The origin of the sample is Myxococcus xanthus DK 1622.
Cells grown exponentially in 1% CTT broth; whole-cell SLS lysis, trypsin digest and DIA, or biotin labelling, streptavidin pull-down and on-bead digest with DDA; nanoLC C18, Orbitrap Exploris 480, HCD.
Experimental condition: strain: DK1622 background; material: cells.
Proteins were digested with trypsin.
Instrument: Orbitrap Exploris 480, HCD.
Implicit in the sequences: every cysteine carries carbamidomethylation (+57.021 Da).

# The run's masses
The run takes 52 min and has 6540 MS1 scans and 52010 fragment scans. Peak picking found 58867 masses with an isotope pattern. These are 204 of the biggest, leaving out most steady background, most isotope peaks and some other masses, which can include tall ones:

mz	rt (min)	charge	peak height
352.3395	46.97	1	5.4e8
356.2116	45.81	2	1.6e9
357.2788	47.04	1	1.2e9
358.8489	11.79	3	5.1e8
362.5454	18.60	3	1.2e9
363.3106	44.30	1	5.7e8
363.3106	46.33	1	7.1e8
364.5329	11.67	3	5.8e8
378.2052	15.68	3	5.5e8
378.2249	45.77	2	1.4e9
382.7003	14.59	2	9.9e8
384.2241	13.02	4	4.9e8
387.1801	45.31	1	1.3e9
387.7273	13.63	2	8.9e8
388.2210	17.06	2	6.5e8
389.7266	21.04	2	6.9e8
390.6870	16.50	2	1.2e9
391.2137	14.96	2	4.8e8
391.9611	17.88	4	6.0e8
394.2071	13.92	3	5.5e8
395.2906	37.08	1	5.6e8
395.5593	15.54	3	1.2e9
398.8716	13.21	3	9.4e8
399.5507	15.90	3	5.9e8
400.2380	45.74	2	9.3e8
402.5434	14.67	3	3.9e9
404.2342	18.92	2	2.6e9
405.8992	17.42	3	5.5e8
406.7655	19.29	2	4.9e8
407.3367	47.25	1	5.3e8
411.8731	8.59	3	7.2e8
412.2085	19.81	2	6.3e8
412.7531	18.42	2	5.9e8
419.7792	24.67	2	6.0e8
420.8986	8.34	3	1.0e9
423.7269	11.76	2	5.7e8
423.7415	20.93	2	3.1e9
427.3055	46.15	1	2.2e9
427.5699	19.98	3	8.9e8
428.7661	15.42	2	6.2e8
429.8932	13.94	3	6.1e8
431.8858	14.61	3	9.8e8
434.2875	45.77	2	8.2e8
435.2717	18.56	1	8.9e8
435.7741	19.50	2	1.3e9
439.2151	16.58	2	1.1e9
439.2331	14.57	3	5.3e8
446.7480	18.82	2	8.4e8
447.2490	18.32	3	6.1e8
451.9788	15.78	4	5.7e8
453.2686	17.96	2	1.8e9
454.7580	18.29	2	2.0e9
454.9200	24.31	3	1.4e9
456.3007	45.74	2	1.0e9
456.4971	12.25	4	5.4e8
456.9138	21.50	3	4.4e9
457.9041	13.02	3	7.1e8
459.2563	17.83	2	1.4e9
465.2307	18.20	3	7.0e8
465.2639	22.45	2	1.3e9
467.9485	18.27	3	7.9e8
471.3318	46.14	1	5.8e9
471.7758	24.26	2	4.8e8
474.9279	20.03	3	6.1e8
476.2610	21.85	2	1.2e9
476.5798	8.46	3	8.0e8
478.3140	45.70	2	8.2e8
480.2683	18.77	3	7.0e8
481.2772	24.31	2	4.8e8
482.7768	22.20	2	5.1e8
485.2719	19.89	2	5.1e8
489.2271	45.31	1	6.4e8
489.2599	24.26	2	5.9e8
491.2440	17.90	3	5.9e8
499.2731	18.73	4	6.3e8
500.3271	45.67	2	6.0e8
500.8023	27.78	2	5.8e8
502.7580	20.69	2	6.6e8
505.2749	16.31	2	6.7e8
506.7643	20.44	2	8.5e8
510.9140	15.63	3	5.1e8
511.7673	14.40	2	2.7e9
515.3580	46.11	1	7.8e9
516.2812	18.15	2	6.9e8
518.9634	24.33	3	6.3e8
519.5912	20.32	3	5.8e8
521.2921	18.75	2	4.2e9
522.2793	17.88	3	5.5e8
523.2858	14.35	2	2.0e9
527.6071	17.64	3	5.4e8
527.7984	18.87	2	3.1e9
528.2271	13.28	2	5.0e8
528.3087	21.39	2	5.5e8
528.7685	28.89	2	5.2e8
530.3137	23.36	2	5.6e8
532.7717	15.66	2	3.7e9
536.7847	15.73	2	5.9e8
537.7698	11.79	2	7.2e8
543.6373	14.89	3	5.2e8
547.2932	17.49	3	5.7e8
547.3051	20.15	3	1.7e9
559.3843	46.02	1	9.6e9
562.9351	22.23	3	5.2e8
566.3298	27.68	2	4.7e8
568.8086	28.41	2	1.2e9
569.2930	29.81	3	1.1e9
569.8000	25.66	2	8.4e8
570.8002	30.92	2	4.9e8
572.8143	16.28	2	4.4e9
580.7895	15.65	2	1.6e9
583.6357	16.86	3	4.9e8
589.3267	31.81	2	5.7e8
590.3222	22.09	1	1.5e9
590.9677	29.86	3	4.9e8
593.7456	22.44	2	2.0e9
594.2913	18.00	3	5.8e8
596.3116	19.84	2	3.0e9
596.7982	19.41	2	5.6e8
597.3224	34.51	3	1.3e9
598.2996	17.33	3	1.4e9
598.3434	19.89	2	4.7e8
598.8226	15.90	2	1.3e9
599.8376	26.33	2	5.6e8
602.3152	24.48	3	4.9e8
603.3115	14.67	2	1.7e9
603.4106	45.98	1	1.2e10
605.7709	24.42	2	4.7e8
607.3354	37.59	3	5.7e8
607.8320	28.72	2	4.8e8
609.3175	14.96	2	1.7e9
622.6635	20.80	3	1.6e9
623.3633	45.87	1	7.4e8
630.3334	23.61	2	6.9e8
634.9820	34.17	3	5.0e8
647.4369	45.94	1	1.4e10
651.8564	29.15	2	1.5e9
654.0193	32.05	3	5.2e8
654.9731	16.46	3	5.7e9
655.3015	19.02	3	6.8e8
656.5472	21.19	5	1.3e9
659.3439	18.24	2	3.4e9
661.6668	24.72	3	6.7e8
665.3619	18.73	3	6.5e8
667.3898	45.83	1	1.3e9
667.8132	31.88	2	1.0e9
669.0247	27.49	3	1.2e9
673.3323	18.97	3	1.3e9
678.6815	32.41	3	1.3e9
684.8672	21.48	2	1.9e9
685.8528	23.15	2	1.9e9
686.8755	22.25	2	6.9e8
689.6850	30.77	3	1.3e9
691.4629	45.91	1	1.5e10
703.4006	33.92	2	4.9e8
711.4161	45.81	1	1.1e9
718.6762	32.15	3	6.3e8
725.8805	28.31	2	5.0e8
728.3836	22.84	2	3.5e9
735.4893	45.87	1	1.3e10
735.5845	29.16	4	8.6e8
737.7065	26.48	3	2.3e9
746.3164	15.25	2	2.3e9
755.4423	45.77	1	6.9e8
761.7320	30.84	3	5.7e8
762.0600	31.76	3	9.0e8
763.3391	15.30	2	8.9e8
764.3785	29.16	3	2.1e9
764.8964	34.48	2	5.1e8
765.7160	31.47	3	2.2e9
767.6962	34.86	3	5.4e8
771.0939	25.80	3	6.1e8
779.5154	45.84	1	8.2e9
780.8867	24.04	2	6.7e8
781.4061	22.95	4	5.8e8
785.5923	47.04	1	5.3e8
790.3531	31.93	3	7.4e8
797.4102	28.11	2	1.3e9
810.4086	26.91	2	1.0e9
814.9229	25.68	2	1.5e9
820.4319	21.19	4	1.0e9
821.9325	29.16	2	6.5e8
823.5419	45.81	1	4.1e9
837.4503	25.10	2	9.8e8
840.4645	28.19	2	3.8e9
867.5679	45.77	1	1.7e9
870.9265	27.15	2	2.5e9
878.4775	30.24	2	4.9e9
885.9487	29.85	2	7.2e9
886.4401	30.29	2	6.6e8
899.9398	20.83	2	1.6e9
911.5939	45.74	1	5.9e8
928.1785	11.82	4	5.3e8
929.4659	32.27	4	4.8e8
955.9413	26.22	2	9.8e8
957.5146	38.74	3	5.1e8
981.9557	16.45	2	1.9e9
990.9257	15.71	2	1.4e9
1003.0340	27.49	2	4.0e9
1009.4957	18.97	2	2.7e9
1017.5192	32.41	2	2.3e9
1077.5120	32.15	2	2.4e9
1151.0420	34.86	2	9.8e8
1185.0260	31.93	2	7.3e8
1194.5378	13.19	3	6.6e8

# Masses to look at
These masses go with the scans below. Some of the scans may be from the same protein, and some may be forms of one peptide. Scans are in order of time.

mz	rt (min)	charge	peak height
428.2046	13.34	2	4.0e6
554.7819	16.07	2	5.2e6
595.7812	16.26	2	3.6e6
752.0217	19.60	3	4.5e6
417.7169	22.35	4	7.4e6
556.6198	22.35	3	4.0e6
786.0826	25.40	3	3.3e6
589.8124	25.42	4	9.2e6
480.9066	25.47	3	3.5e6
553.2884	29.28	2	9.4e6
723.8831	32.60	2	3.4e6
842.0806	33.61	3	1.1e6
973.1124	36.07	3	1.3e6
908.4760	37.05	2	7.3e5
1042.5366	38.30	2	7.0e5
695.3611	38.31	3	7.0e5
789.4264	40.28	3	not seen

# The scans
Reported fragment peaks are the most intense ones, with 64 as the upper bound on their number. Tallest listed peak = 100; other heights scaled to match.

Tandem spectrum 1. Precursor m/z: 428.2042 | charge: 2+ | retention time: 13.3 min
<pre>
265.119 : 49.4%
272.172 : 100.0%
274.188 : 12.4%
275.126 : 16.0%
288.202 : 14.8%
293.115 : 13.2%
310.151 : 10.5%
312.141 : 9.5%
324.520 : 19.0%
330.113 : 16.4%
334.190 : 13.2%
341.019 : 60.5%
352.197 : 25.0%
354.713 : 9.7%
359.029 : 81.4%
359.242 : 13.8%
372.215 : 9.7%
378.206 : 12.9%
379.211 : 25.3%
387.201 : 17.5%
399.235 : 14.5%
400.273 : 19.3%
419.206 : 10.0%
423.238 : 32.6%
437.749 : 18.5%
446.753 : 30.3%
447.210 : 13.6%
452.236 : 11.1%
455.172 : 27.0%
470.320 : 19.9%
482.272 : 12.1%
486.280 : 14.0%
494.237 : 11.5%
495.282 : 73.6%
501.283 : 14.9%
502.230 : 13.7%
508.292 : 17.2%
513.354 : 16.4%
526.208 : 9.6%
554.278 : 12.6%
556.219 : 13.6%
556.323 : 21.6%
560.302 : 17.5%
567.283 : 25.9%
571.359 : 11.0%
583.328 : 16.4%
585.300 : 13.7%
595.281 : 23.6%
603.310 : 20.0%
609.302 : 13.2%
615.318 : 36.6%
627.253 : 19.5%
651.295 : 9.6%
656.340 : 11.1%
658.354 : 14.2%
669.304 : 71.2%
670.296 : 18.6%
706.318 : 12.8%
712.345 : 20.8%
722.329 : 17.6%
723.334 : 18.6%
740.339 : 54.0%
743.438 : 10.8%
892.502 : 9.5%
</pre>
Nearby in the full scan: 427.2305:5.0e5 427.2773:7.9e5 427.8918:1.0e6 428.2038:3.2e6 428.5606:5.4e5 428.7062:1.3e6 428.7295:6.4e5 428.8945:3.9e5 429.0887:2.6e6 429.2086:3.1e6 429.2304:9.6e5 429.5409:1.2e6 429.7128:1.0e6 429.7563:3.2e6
Interpretation: LTHAMDAP
Match confidence: moderate, 75%
Protein: Lipoprotein (MXAN_6227, Q1CZ15), if the peptide is right
Annotation: b6 669.304 | b7 740.339 | b4 423.238 | b3 352.197 | a7 712.345 | b7-H2O 722.329 | b3-H2O 334.190 | b5 554.278 | prec-H2O 2+ 419.206 | b6-H2O 651.295

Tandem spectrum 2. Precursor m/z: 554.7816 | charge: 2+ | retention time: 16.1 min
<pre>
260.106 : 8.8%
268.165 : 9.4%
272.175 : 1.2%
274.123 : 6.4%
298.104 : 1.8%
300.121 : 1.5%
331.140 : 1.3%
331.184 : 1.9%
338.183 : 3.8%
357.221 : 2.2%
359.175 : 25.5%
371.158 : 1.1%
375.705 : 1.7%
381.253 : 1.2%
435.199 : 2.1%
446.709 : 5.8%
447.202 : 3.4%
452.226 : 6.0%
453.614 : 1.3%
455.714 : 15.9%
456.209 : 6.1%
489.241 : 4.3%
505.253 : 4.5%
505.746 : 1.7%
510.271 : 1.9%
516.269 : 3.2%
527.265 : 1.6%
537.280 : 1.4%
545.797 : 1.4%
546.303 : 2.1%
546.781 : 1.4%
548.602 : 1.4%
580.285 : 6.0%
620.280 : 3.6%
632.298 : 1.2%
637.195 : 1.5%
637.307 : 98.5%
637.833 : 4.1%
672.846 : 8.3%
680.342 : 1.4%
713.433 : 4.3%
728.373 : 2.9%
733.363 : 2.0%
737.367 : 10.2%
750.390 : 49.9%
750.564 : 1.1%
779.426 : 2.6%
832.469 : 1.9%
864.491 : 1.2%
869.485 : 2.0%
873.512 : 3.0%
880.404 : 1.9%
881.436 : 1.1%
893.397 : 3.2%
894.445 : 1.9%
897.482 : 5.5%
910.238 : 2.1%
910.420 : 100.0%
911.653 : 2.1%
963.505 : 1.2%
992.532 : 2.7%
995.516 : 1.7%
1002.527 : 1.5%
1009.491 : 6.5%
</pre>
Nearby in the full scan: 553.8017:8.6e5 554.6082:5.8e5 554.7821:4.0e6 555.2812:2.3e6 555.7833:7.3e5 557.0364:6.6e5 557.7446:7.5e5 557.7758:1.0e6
Interpretation: VVCIGQNYR
Match confidence: very strong, 99%
Protein: Fumarylacetoacetate hydrolase family protein (MXAN_5926, Q1CZW0)
Annotation: y7 910.420 | y5 637.307 | y6 750.390 | b3 359.175 | y7 2+ 455.714 | VC internal 260.106 | y8 1009.491 | CI internal 274.123 | y3 452.226 | y4 580.285 | y8 2+ 505.253 | y2 338.183 | y5-NH3 620.280 | y7-NH3 2+ 447.202 | y7-NH3 893.397 | y3-NH3 435.199 | y6-NH3 733.363 | a3 331.184

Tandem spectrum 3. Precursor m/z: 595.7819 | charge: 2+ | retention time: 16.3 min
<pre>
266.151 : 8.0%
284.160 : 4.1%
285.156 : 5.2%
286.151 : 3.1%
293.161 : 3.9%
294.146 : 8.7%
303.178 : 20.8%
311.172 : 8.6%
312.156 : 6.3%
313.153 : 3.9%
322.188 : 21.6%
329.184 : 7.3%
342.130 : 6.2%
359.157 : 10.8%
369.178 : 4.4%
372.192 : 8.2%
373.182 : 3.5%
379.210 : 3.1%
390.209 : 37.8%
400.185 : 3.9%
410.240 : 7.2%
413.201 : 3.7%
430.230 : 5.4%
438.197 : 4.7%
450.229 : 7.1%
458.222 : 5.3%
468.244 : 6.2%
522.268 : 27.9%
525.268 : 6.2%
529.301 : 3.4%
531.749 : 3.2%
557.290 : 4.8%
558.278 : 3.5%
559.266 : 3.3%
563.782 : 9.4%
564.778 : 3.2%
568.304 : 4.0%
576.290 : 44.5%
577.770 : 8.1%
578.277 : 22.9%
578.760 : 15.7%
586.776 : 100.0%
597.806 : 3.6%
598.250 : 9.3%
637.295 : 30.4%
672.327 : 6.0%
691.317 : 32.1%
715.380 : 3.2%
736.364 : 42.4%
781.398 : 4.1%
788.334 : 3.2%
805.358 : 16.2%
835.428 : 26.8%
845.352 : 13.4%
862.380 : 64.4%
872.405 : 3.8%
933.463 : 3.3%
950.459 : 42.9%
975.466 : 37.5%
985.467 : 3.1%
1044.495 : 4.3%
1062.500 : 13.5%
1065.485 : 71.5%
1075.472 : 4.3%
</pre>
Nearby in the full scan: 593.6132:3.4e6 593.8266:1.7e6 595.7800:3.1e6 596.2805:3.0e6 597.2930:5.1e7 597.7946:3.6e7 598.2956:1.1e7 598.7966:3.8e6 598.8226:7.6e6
Interpretation: QSLGNDWSGAR
Match confidence: very strong, 99%
Protein: Lipoprotein (MXAN_6227, Q1CZ15)
Annotation: prec-H2O 2+ 586.776 | y8 862.380 | y5 576.290 | y4 390.209 | y9 975.466 | y6 691.317 | y3 303.178 | y7 805.358 | y10 1062.500 | y8-NH3 845.352 | b6-NH3 598.250 | b3-H2O 311.172 | b3 329.184 | b3-NH3 312.156 | LGN internal 285.156 | b4-NH3 369.178 | y10-H2O 1044.495 | LGND internal 400.185 | y4-NH3 373.182 | y5-H2O 558.278 | y5-NH3 559.266 | y7-NH3 788.334 | y10 2+ 531.749 | y3-NH3 286.151

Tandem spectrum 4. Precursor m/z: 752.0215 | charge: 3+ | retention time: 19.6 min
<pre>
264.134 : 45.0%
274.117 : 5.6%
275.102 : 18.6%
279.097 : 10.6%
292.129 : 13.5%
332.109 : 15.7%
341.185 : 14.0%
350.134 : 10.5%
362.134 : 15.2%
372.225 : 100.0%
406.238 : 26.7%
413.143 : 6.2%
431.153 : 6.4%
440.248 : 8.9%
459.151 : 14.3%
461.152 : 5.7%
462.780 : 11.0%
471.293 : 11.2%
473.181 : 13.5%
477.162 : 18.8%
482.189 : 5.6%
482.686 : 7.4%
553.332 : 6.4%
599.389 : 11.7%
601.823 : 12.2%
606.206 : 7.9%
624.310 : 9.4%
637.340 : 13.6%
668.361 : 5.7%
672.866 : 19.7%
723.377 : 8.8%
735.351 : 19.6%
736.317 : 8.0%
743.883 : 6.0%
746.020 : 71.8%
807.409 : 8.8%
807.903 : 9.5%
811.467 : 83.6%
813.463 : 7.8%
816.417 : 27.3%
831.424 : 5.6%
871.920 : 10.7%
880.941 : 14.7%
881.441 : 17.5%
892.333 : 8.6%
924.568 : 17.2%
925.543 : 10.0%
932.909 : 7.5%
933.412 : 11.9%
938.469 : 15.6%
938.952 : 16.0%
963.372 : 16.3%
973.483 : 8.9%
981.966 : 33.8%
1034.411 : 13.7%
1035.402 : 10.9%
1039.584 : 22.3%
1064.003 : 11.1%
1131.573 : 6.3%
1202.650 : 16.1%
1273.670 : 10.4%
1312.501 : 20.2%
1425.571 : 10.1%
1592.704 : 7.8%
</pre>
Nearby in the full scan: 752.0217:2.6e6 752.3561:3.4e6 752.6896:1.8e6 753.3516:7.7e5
Interpretation: unassigned

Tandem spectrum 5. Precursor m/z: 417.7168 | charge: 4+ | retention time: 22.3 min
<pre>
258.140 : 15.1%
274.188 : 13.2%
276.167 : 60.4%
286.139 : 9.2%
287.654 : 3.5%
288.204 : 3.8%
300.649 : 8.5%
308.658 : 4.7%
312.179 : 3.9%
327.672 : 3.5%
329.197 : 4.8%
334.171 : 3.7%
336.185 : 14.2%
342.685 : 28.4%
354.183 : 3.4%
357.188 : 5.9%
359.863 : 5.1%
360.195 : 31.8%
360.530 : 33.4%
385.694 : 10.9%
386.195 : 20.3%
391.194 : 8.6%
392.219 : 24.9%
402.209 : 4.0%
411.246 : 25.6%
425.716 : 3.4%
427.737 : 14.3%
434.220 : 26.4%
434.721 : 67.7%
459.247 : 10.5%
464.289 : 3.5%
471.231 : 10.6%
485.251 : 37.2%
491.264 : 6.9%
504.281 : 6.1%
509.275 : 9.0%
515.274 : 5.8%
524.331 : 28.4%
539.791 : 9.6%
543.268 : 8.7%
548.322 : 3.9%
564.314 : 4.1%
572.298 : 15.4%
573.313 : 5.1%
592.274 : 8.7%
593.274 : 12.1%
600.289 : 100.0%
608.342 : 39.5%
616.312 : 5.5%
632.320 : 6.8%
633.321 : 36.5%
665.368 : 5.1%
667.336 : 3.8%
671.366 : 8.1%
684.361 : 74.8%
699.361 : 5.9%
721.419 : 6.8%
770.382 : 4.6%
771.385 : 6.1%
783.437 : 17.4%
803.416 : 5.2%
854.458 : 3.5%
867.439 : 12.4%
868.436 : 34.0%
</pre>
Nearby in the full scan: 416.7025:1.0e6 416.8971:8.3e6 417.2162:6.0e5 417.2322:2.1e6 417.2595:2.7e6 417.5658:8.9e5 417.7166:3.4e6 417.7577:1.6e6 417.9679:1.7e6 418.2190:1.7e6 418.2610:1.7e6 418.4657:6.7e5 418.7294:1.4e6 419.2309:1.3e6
Interpretation: AREWGVDAVCLHVR
Match confidence: very strong, 99%
Protein: Acetyltransferase, GNAT family (MXAN_0112, Q1DG28)
Annotation: b5 600.289 | y5 684.361 | y8 2+ 485.251 | y5 2+ 342.685 | y4 524.331 | y3 411.246 | y6 2+ 392.219 | y6 783.437 | a5 572.298 | y7 2+ 427.737 | y2 274.188 | VDA internal 286.139 | b4 543.268 | b5 2+ 300.649 | a6 671.366 | b3 357.188 | b6 699.361 | a4 515.274 | a3 329.197 | y5-NH3 667.336 | y5-NH3 2+ 334.171

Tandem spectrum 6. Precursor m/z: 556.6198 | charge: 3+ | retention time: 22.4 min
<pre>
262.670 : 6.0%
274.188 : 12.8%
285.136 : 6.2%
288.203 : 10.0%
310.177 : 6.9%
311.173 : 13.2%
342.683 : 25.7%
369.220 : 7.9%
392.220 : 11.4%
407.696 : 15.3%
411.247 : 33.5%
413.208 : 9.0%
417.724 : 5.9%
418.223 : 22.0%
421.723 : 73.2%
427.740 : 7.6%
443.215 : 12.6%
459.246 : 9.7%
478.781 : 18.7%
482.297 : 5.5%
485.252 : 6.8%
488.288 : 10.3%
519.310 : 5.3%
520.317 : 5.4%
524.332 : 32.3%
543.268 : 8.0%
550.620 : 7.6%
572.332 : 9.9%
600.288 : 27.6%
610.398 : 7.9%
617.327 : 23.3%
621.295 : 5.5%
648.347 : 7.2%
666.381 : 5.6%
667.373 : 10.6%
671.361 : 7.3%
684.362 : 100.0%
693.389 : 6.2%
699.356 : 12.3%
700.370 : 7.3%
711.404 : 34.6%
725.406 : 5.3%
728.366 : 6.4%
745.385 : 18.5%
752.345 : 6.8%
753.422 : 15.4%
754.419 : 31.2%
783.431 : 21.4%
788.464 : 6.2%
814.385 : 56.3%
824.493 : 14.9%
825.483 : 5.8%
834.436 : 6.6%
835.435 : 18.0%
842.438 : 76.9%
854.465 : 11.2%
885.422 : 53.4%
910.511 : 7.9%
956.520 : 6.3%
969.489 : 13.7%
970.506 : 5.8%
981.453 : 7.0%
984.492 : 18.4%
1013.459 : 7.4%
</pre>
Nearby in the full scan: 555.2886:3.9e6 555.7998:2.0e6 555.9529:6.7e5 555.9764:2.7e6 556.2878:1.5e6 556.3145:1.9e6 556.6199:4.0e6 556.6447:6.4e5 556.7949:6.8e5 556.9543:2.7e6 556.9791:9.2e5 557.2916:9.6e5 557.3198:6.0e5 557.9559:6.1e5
Same neutral mass as scan 5, at another charge and at about the same time. The peaks in common include that scan's y3, y4, y5, y5 2+, y6, y6 2+, y7 2+ and y8 2+.
Interpretation: AREWGVDAVCLHVR
Match confidence: very strong, 99%
Protein: Acetyltransferase, GNAT family (MXAN_0112, Q1DG28)
Annotation: y5 684.362 | b7 814.385 | b8 885.422 | y3 411.247 | y4 524.332 | b5 600.288 | y5 2+ 342.683 | y6 783.431 | b9 984.492 | b7 2+ 407.696 | y8 969.489 | y2 274.188 | b8 2+ 443.215 | b6 699.356 | y6 2+ 392.220 | y7 854.465 | b4 543.268 | y7 2+ 427.740 | prec-H2O 3+ 550.620 | a6 671.361 | y8 2+ 485.252 | y4 2+ 262.670

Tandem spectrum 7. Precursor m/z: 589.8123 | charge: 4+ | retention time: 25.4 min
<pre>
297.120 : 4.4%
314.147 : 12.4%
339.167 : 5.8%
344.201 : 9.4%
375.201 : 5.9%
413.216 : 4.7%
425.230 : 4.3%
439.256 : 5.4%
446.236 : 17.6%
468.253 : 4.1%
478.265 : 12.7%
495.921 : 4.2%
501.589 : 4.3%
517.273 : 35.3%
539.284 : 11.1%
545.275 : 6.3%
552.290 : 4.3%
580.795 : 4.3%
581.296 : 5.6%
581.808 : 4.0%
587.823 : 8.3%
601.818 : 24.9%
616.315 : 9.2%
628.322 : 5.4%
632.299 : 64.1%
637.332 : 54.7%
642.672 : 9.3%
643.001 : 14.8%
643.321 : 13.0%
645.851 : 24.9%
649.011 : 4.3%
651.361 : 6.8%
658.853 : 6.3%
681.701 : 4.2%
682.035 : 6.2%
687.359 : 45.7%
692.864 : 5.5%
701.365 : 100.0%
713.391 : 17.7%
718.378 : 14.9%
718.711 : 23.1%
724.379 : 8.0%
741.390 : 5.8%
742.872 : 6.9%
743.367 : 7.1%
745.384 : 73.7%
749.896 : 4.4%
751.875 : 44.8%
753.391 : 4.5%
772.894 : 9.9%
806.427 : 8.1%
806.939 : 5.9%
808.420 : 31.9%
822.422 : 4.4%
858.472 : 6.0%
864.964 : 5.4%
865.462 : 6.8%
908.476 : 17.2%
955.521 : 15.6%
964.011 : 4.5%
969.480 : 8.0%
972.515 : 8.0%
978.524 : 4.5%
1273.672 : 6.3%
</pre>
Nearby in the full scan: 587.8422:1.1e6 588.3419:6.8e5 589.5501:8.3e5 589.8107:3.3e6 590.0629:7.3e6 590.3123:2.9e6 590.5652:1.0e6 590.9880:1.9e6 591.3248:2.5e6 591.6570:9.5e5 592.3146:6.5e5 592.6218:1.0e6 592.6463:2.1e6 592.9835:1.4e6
Interpretation: GLATAVSHHGTGLAQPLLDAAEAR
Match confidence: strong, 90%
Protein: Acetyltransferase, GNAT family (MXAN_0112, Q1DG28)
Annotation: b15 2+ 701.365 | y7 745.384 | y6 632.299 | b14 2+ 637.332 | y5 517.273 | b13 2+ 601.818 | y14 2+ 713.391 | y4 446.236 | y9 955.521 | y9 2+ 478.265 | b17 2+ 806.427 | b14 1273.672 | b12 2+ 545.275 | y8 858.472 | y3 375.201 | PLLD internal 439.256 | b16 2+ 749.896 | b14 3+ 425.230

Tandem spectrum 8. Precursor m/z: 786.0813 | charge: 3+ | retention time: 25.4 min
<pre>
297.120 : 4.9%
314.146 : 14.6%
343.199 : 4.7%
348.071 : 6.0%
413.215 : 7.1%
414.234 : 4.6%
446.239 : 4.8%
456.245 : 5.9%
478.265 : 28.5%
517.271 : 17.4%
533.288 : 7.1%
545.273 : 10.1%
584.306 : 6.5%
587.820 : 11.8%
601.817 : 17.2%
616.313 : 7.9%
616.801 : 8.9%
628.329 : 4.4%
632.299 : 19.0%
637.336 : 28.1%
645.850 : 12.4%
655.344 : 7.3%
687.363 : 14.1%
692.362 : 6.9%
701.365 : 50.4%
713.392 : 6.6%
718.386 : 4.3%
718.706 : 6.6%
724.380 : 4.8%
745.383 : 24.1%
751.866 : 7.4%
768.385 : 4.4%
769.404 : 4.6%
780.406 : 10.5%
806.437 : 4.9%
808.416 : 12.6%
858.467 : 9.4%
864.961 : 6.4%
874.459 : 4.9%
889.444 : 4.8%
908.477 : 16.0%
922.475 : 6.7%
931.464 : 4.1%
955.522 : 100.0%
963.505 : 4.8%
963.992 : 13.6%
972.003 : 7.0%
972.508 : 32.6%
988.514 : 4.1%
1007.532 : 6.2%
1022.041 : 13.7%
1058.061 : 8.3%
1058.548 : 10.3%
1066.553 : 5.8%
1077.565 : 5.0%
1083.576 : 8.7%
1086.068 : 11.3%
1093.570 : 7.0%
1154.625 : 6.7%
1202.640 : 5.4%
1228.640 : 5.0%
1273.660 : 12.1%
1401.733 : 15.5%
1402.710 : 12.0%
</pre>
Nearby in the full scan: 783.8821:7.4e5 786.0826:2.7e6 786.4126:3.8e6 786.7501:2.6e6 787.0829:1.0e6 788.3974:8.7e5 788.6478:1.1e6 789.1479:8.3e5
Same neutral mass as scan 7, in a different charge state and at about the same time. The peaks in common include scan 7's y4, y5, y6, y7, y8, y9, y9 2+ and y14 2+.
Interpretation: GLATAVSHHGTGLAQPLLDAAEAR
Match confidence: very strong, 99%
Protein: Acetyltransferase, GNAT family (MXAN_0112, Q1DG28)
Annotation: y9 955.522 | b15 2+ 701.365 | y9 2+ 478.265 | b14 2+ 637.336 | y7 745.383 | y6 632.299 | y5 517.271 | b13 2+ 601.817 | b15 1401.733 | b14 1273.660 | prec-NH3 3+ 780.406 | b12 2+ 545.273 | y8 858.467 | y10 1083.576 | y21 2+ 1058.061 | y10-H2O 2+ 533.288 | y19 2+ 972.003 | y22 2+ 1093.570 | b15-H2O 2+ 692.362 | y18 2+ 922.475 | y11 1154.625 | y14 2+ 713.392 | y20 2+ 1007.532 | y10-NH3 1066.553 | b13 1202.640 | b9 874.459 | b17 2+ 806.437 | y4 446.239 | y19-NH3 2+ 963.505 | b4 343.199 | b5 414.234 | b14-H2O 2+ 628.329 | b10 931.464

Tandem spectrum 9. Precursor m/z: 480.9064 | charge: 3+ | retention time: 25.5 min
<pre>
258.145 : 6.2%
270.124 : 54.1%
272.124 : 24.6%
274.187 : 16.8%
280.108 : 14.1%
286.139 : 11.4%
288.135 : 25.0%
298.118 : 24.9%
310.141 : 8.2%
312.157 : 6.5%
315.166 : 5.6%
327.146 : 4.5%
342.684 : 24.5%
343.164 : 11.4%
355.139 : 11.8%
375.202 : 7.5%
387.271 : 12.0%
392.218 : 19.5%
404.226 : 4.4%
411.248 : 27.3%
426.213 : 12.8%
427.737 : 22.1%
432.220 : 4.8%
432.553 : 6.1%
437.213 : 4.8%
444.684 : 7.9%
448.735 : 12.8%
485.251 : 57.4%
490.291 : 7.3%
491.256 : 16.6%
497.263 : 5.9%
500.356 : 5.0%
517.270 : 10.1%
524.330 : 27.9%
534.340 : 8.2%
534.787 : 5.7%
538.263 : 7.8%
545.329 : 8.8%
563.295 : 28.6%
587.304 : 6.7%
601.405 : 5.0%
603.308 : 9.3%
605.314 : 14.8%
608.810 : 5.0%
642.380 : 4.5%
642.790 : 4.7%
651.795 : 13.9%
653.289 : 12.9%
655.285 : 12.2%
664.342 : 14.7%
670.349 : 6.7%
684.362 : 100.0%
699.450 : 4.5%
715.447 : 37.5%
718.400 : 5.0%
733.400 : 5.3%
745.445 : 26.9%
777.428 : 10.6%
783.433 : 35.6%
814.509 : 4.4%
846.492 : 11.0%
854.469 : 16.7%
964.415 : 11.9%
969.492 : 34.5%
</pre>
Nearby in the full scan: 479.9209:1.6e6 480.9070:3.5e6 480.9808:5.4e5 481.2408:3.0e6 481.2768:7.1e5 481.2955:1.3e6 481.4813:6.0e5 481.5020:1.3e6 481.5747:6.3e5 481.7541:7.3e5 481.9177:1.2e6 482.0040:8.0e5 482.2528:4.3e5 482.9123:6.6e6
Relative to scan 6, this peptide measures about 227.14 Da lighter. Recurring here: that scan's y5, y5 2+, y6, y6 2+, y7, y7 2+, y8 and y8 2+.
Interpretation: EWGVDAVCLHVR
Match confidence: very strong, 99%
Protein: Acetyltransferase, GNAT family (MXAN_0112, Q1DG28)
Annotation: y5 684.362 | y8 2+ 485.251 | y6 783.433 | y8 969.492 | y10 2+ 563.295 | y4 524.330 | y3 411.248 | a2 288.135 | b2-H2O 298.118 | GVD internal 272.124 | y5 2+ 342.684 | y7 2+ 427.737 | y6 2+ 392.218 | y2 274.187 | y7 854.469 | b3-H2O 355.139 | VDA internal 286.139 | GVDA internal 343.164 | y9 2+ 534.787

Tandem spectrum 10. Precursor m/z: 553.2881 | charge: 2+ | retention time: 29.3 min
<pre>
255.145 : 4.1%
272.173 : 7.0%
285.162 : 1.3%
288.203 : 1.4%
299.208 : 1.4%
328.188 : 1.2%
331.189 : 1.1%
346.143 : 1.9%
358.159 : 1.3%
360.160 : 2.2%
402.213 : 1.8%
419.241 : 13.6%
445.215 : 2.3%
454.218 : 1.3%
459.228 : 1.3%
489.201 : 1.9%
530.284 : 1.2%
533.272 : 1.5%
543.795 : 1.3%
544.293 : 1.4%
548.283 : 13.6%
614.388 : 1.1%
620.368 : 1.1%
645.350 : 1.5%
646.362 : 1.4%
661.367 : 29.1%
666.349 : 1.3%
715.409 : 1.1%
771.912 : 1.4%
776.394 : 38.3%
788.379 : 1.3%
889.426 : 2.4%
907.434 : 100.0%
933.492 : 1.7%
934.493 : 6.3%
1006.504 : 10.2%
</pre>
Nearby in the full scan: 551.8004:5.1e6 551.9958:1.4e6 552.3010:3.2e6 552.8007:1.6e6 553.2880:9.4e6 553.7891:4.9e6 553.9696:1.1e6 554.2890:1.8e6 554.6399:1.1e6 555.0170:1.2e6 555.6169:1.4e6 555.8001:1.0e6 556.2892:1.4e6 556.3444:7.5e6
Interpretation: VVMDLEFPR
Match confidence: very strong, 99%
Protein: Lipoprotein (MXAN_6227, Q1CZ15)
Annotation: y7 907.434 | y6 776.394 | y5 661.367 | y4 548.283 | y3 419.241 | y8 1006.504 | y2 272.173 | y2-NH3 255.145 | y7-H2O 889.426 | b4 445.215 | MDL internal 360.160 | VMD internal 346.143 | MDLE internal 489.201 | y3-NH3 402.213 | y7 2+ 454.218 | VMDL internal 459.228 | DLE internal 358.159 | y5 2+ 331.189

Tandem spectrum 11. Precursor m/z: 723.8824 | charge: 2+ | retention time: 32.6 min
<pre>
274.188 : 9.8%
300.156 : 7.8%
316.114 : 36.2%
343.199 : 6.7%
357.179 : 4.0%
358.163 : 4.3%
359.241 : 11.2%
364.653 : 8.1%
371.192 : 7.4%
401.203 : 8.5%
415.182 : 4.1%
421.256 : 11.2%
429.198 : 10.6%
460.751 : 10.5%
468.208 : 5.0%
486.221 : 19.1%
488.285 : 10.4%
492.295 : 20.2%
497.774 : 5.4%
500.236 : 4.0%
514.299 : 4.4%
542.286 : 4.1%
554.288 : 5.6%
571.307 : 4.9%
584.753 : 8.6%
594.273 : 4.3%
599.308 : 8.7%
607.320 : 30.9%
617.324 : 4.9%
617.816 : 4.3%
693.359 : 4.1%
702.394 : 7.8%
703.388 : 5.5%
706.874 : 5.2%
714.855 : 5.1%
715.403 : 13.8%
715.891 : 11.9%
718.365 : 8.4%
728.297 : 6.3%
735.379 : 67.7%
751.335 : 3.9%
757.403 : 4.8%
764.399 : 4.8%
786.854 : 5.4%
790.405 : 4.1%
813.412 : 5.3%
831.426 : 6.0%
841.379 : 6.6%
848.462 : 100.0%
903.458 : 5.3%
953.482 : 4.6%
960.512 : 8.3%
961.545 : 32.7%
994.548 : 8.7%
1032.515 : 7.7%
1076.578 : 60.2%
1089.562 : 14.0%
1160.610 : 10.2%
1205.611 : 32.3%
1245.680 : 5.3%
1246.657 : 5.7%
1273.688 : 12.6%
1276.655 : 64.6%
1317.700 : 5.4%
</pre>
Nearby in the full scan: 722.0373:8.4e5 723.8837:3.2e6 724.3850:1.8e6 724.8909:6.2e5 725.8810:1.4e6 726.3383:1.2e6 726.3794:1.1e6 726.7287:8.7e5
Interpretation: AVAEDILQDAFVR
Match confidence: very strong, 99%
Protein: RNA polymerase sigma factor (MXAN_3426, Q1D6V0)
Annotation: y7 848.462 | y6 735.379 | y11 1276.655 | y9 1076.578 | AED internal 316.114 | y8 961.545 | y10 1205.611 | y5 607.320 | y4 492.295 | b5 486.221 | y3 421.256 | AEDI internal 429.198 | y2 274.188 | b6 599.308 | VAE internal 300.156 | b4 371.192 | a4 343.199 | b5-H2O 468.208 | a6 571.307 | EDI internal 358.163 | VAED internal 415.182 | LQD internal 357.179

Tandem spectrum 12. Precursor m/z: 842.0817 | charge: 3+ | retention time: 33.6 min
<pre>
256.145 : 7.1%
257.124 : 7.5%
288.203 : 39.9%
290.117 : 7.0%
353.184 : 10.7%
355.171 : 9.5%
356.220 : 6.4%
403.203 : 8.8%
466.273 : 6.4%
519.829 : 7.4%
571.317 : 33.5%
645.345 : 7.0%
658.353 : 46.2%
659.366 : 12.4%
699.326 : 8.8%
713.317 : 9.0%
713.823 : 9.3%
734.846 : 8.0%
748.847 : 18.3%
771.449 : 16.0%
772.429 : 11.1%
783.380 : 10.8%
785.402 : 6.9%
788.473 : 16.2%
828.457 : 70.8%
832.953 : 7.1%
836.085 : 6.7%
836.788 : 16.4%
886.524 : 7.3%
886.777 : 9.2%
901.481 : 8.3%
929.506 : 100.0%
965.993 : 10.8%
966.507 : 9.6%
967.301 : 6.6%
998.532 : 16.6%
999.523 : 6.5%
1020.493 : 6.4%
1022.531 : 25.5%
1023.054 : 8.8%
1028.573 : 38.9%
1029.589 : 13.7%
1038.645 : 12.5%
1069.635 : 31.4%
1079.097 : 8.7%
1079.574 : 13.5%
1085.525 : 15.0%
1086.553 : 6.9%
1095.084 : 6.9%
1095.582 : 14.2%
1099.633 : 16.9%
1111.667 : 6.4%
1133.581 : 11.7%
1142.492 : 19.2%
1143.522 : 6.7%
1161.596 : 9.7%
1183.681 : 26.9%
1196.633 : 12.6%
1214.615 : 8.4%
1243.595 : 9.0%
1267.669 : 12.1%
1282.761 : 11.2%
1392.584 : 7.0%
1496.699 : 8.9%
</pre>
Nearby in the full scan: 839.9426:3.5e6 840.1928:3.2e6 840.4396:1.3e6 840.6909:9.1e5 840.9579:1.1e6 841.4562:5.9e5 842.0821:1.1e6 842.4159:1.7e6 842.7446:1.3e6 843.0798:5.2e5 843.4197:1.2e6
Interpretation: AKGYDTFACAGPWAVTGLSPADLR
Match confidence: strong, 90%
Protein: Fumarylacetoacetate hydrolase family protein (MXAN_5926, Q1CZW0)
Annotation: y9 929.506 | y8 828.457 | y6 658.353 | y2 288.203 | y10 1028.573 | y5 571.317 | b11 1142.492 | b14 2+ 748.847 | y7 771.449 | y12-H2O 1267.669 | b7 783.380 | b13 2+ M+1 713.823 | b13 2+ 713.317 | b4-NH3 403.203 | prec-H2O 3+ 836.085

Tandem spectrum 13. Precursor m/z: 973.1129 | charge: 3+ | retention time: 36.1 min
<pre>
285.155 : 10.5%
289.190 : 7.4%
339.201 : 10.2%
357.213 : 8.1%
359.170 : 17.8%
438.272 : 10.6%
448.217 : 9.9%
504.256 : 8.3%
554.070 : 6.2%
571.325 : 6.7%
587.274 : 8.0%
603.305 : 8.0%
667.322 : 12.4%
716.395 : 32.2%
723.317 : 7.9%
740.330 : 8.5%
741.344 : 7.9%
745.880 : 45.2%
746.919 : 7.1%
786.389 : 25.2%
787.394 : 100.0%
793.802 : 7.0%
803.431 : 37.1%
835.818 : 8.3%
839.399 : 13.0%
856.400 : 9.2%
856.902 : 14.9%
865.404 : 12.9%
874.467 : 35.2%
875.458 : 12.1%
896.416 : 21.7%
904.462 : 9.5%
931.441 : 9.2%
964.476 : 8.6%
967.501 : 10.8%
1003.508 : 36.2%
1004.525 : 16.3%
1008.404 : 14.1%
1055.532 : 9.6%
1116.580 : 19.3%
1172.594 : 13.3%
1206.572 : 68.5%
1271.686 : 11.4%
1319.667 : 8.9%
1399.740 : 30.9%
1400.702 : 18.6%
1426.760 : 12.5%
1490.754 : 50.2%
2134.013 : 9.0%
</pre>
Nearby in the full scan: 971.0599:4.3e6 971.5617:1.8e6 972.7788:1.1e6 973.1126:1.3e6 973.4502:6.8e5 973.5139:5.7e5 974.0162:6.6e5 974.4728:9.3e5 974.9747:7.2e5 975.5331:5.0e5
Interpretation: no confident match

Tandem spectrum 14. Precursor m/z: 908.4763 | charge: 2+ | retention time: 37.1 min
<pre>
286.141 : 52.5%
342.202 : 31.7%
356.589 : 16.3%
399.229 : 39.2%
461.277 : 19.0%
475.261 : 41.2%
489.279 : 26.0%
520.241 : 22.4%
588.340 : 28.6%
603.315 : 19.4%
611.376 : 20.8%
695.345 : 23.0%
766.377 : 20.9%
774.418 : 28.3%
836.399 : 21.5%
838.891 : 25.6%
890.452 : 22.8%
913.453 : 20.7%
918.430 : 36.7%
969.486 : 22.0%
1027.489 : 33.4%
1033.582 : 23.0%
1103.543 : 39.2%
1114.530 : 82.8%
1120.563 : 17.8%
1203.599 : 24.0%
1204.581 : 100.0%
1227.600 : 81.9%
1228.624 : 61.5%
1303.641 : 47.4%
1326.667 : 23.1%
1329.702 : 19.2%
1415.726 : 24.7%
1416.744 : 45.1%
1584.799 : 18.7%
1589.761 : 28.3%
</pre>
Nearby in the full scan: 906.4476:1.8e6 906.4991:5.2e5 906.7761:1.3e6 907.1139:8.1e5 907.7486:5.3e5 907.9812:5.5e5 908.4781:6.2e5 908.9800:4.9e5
Interpretation: IIDFVLSNFANSGVYR with an M+1 precursor
Match confidence: very strong, 99%
Protein: Glucose-1-phosphate adenylyltransferase (glgC, Q1DC47)
Annotation: y10 1114.530 | y11 1227.600 | y9 1027.489 | b3 342.202 | b5 588.340 | b4 489.279 | y12 1326.667 | y6 695.345 | y7 766.377 | y8 913.453 | a4 461.277

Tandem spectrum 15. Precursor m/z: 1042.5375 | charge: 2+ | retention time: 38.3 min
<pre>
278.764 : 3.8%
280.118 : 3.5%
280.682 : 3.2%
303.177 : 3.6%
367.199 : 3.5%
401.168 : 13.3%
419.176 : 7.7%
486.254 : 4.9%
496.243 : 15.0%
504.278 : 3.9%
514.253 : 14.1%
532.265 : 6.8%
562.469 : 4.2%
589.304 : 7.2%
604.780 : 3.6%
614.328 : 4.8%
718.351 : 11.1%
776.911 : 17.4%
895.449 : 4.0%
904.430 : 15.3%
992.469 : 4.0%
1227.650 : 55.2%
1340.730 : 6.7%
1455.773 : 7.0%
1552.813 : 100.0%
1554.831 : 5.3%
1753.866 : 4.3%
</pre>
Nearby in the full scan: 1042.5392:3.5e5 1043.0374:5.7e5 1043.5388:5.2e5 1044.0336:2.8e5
Interpretation: TTESLPDLPLLWESAQQR
Match confidence: very strong, 99%
Protein: Outer membrane efflux protein (MXAN_7436, Q1CVN2)
Annotation: y13 1552.813 | y10 1227.650 | y13 2+ 776.911 | y7 904.430 | b5-H2O 514.253 | b4-H2O 401.168 | y6 718.351 | b4 419.176 | y5 589.304 | y12 1455.773 | b5 532.265 | y11 1340.730 | y10 2+ 614.328 | y2 303.177

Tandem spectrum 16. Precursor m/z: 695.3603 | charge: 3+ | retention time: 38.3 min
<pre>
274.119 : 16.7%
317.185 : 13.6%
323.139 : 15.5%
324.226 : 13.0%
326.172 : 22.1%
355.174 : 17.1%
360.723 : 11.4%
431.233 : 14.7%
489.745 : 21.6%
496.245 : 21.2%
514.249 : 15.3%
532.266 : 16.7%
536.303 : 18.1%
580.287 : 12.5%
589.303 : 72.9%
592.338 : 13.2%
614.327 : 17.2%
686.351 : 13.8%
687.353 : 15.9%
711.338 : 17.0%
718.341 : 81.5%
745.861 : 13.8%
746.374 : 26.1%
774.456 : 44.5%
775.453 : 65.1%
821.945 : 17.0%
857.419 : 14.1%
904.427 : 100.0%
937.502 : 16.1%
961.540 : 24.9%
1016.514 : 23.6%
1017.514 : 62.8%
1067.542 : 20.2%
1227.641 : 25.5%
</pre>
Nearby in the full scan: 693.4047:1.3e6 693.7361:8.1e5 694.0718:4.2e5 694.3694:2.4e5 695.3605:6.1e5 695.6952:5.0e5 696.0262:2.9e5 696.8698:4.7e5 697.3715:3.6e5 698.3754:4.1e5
Same neutral mass as scan 15, in a different charge state and at about the same time. Recurring here: that scan's b5, y5, y6, y7, y10 and y10 2+.
Interpretation: TTESLPDLPLLWESAQQR
Match confidence: strong, 90%
Protein: Outer membrane efflux protein (MXAN_7436, Q1CVN2)
Annotation: y7 904.427 | y6 718.341 | y5 589.303 | y8 1017.514 | y10 1227.641 | LPD internal 326.172 | b10 1067.542 | PDLPL internal 536.303 | y10 2+ 614.327 | b5 532.266 | b5-H2O 514.249 | y3 431.233 | b8 857.419 | LPL internal 324.226

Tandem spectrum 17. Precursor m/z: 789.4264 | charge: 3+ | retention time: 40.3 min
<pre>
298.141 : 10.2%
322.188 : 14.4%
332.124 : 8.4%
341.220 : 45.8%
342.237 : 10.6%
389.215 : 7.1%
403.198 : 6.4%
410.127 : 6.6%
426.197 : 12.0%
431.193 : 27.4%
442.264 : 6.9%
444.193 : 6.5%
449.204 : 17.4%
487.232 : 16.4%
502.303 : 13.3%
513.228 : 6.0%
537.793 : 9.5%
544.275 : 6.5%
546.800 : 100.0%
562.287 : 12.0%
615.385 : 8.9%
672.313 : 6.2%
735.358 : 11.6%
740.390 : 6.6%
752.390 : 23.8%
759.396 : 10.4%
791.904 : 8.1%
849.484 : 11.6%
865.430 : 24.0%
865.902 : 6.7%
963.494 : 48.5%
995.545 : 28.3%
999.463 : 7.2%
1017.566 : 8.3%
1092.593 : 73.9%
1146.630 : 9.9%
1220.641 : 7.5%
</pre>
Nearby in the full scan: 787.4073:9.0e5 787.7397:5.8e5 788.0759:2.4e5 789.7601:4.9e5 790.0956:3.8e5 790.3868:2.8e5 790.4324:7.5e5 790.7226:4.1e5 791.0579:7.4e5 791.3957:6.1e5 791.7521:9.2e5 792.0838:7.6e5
Interpretation: LLGFAIFSPAEQPPDEVLTPPK
Match confidence: strong, 90%
Protein: Acetyltransferase, GNAT family (MXAN_4594, Q1D3L1)
Annotation: y10 2+ 546.800 | y10 1092.593 | y3 341.220 | y9 995.545 | b5 502.303 | PAEQ internal 426.197 | b8 849.484 | y14 2+ 759.396 | PAE internal 298.141 | b11 1146.630 | y10-H2O 2+ 537.793 | b6 615.385 | b10 1017.566 | y11 1220.641 | LGFA internal 389.215 | y4 442.264 | FSPA internal 403.198

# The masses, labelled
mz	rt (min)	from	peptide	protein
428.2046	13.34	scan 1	LTHAMDAP (uncertain)	Lipoprotein (Q1CZ15), if the peptide is right
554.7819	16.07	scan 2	VVCIGQNYR	Fumarylacetoacetate hydrolase family protein (Q1CZW0)
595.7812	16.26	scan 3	QSLGNDWSGAR	Lipoprotein (Q1CZ15)
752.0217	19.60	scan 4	unknown	-
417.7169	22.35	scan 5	AREWGVDAVCLHVR	Acetyltransferase, GNAT family (Q1DG28)
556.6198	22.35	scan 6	AREWGVDAVCLHVR	Acetyltransferase, GNAT family (Q1DG28)
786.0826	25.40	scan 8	GLATAVSHHGTGLAQPLLDAAEAR	Acetyltransferase, GNAT family (Q1DG28)
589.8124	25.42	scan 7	GLATAVSHHGTGLAQPLLDAAEAR	Acetyltransferase, GNAT family (Q1DG28)
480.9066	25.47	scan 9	EWGVDAVCLHVR	Acetyltransferase, GNAT family (Q1DG28)
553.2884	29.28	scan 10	VVMDLEFPR	Lipoprotein (Q1CZ15)
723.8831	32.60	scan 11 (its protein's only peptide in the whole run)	AVAEDILQDAFVR	RNA polymerase sigma factor (Q1D6V0) (rests on one peptide)
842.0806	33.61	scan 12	AKGYDTFACAGPWAVTGLSPADLR	Fumarylacetoacetate hydrolase family protein (Q1CZW0)
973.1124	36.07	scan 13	unknown	-
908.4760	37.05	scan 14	IIDFVLSNFANSGVYR with an M+1 precursor	glgC
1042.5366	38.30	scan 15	TTESLPDLPLLWESAQQR	Outer membrane efflux protein (Q1CVN2)
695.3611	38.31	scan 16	TTESLPDLPLLWESAQQR	Outer membrane efflux protein (Q1CVN2)
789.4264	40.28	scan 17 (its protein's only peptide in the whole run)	LLGFAIFSPAEQPPDEVLTPPK	Acetyltransferase, GNAT family (Q1D3L1) (rests on one peptide)

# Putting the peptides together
- Scans 2 and 12: 2 peptides of Fumarylacetoacetate hydrolase family protein (MXAN_5926, Q1CZW0). These scans cover residues 59-67 and 157-180 of its 256 residues.
- Scans 3 and 10: 2 peptides of Lipoprotein (MXAN_6227, Q1CZ15). These scans cover residues 85-95 and 112-120 of its 156 residues. Scan 1 may belong here too.
- Scans 5, 6, 7, 8 and 9: 3 peptides of Acetyltransferase, GNAT family (MXAN_0112, Q1DG28). These scans cover residues 99-136 of its 176 residues.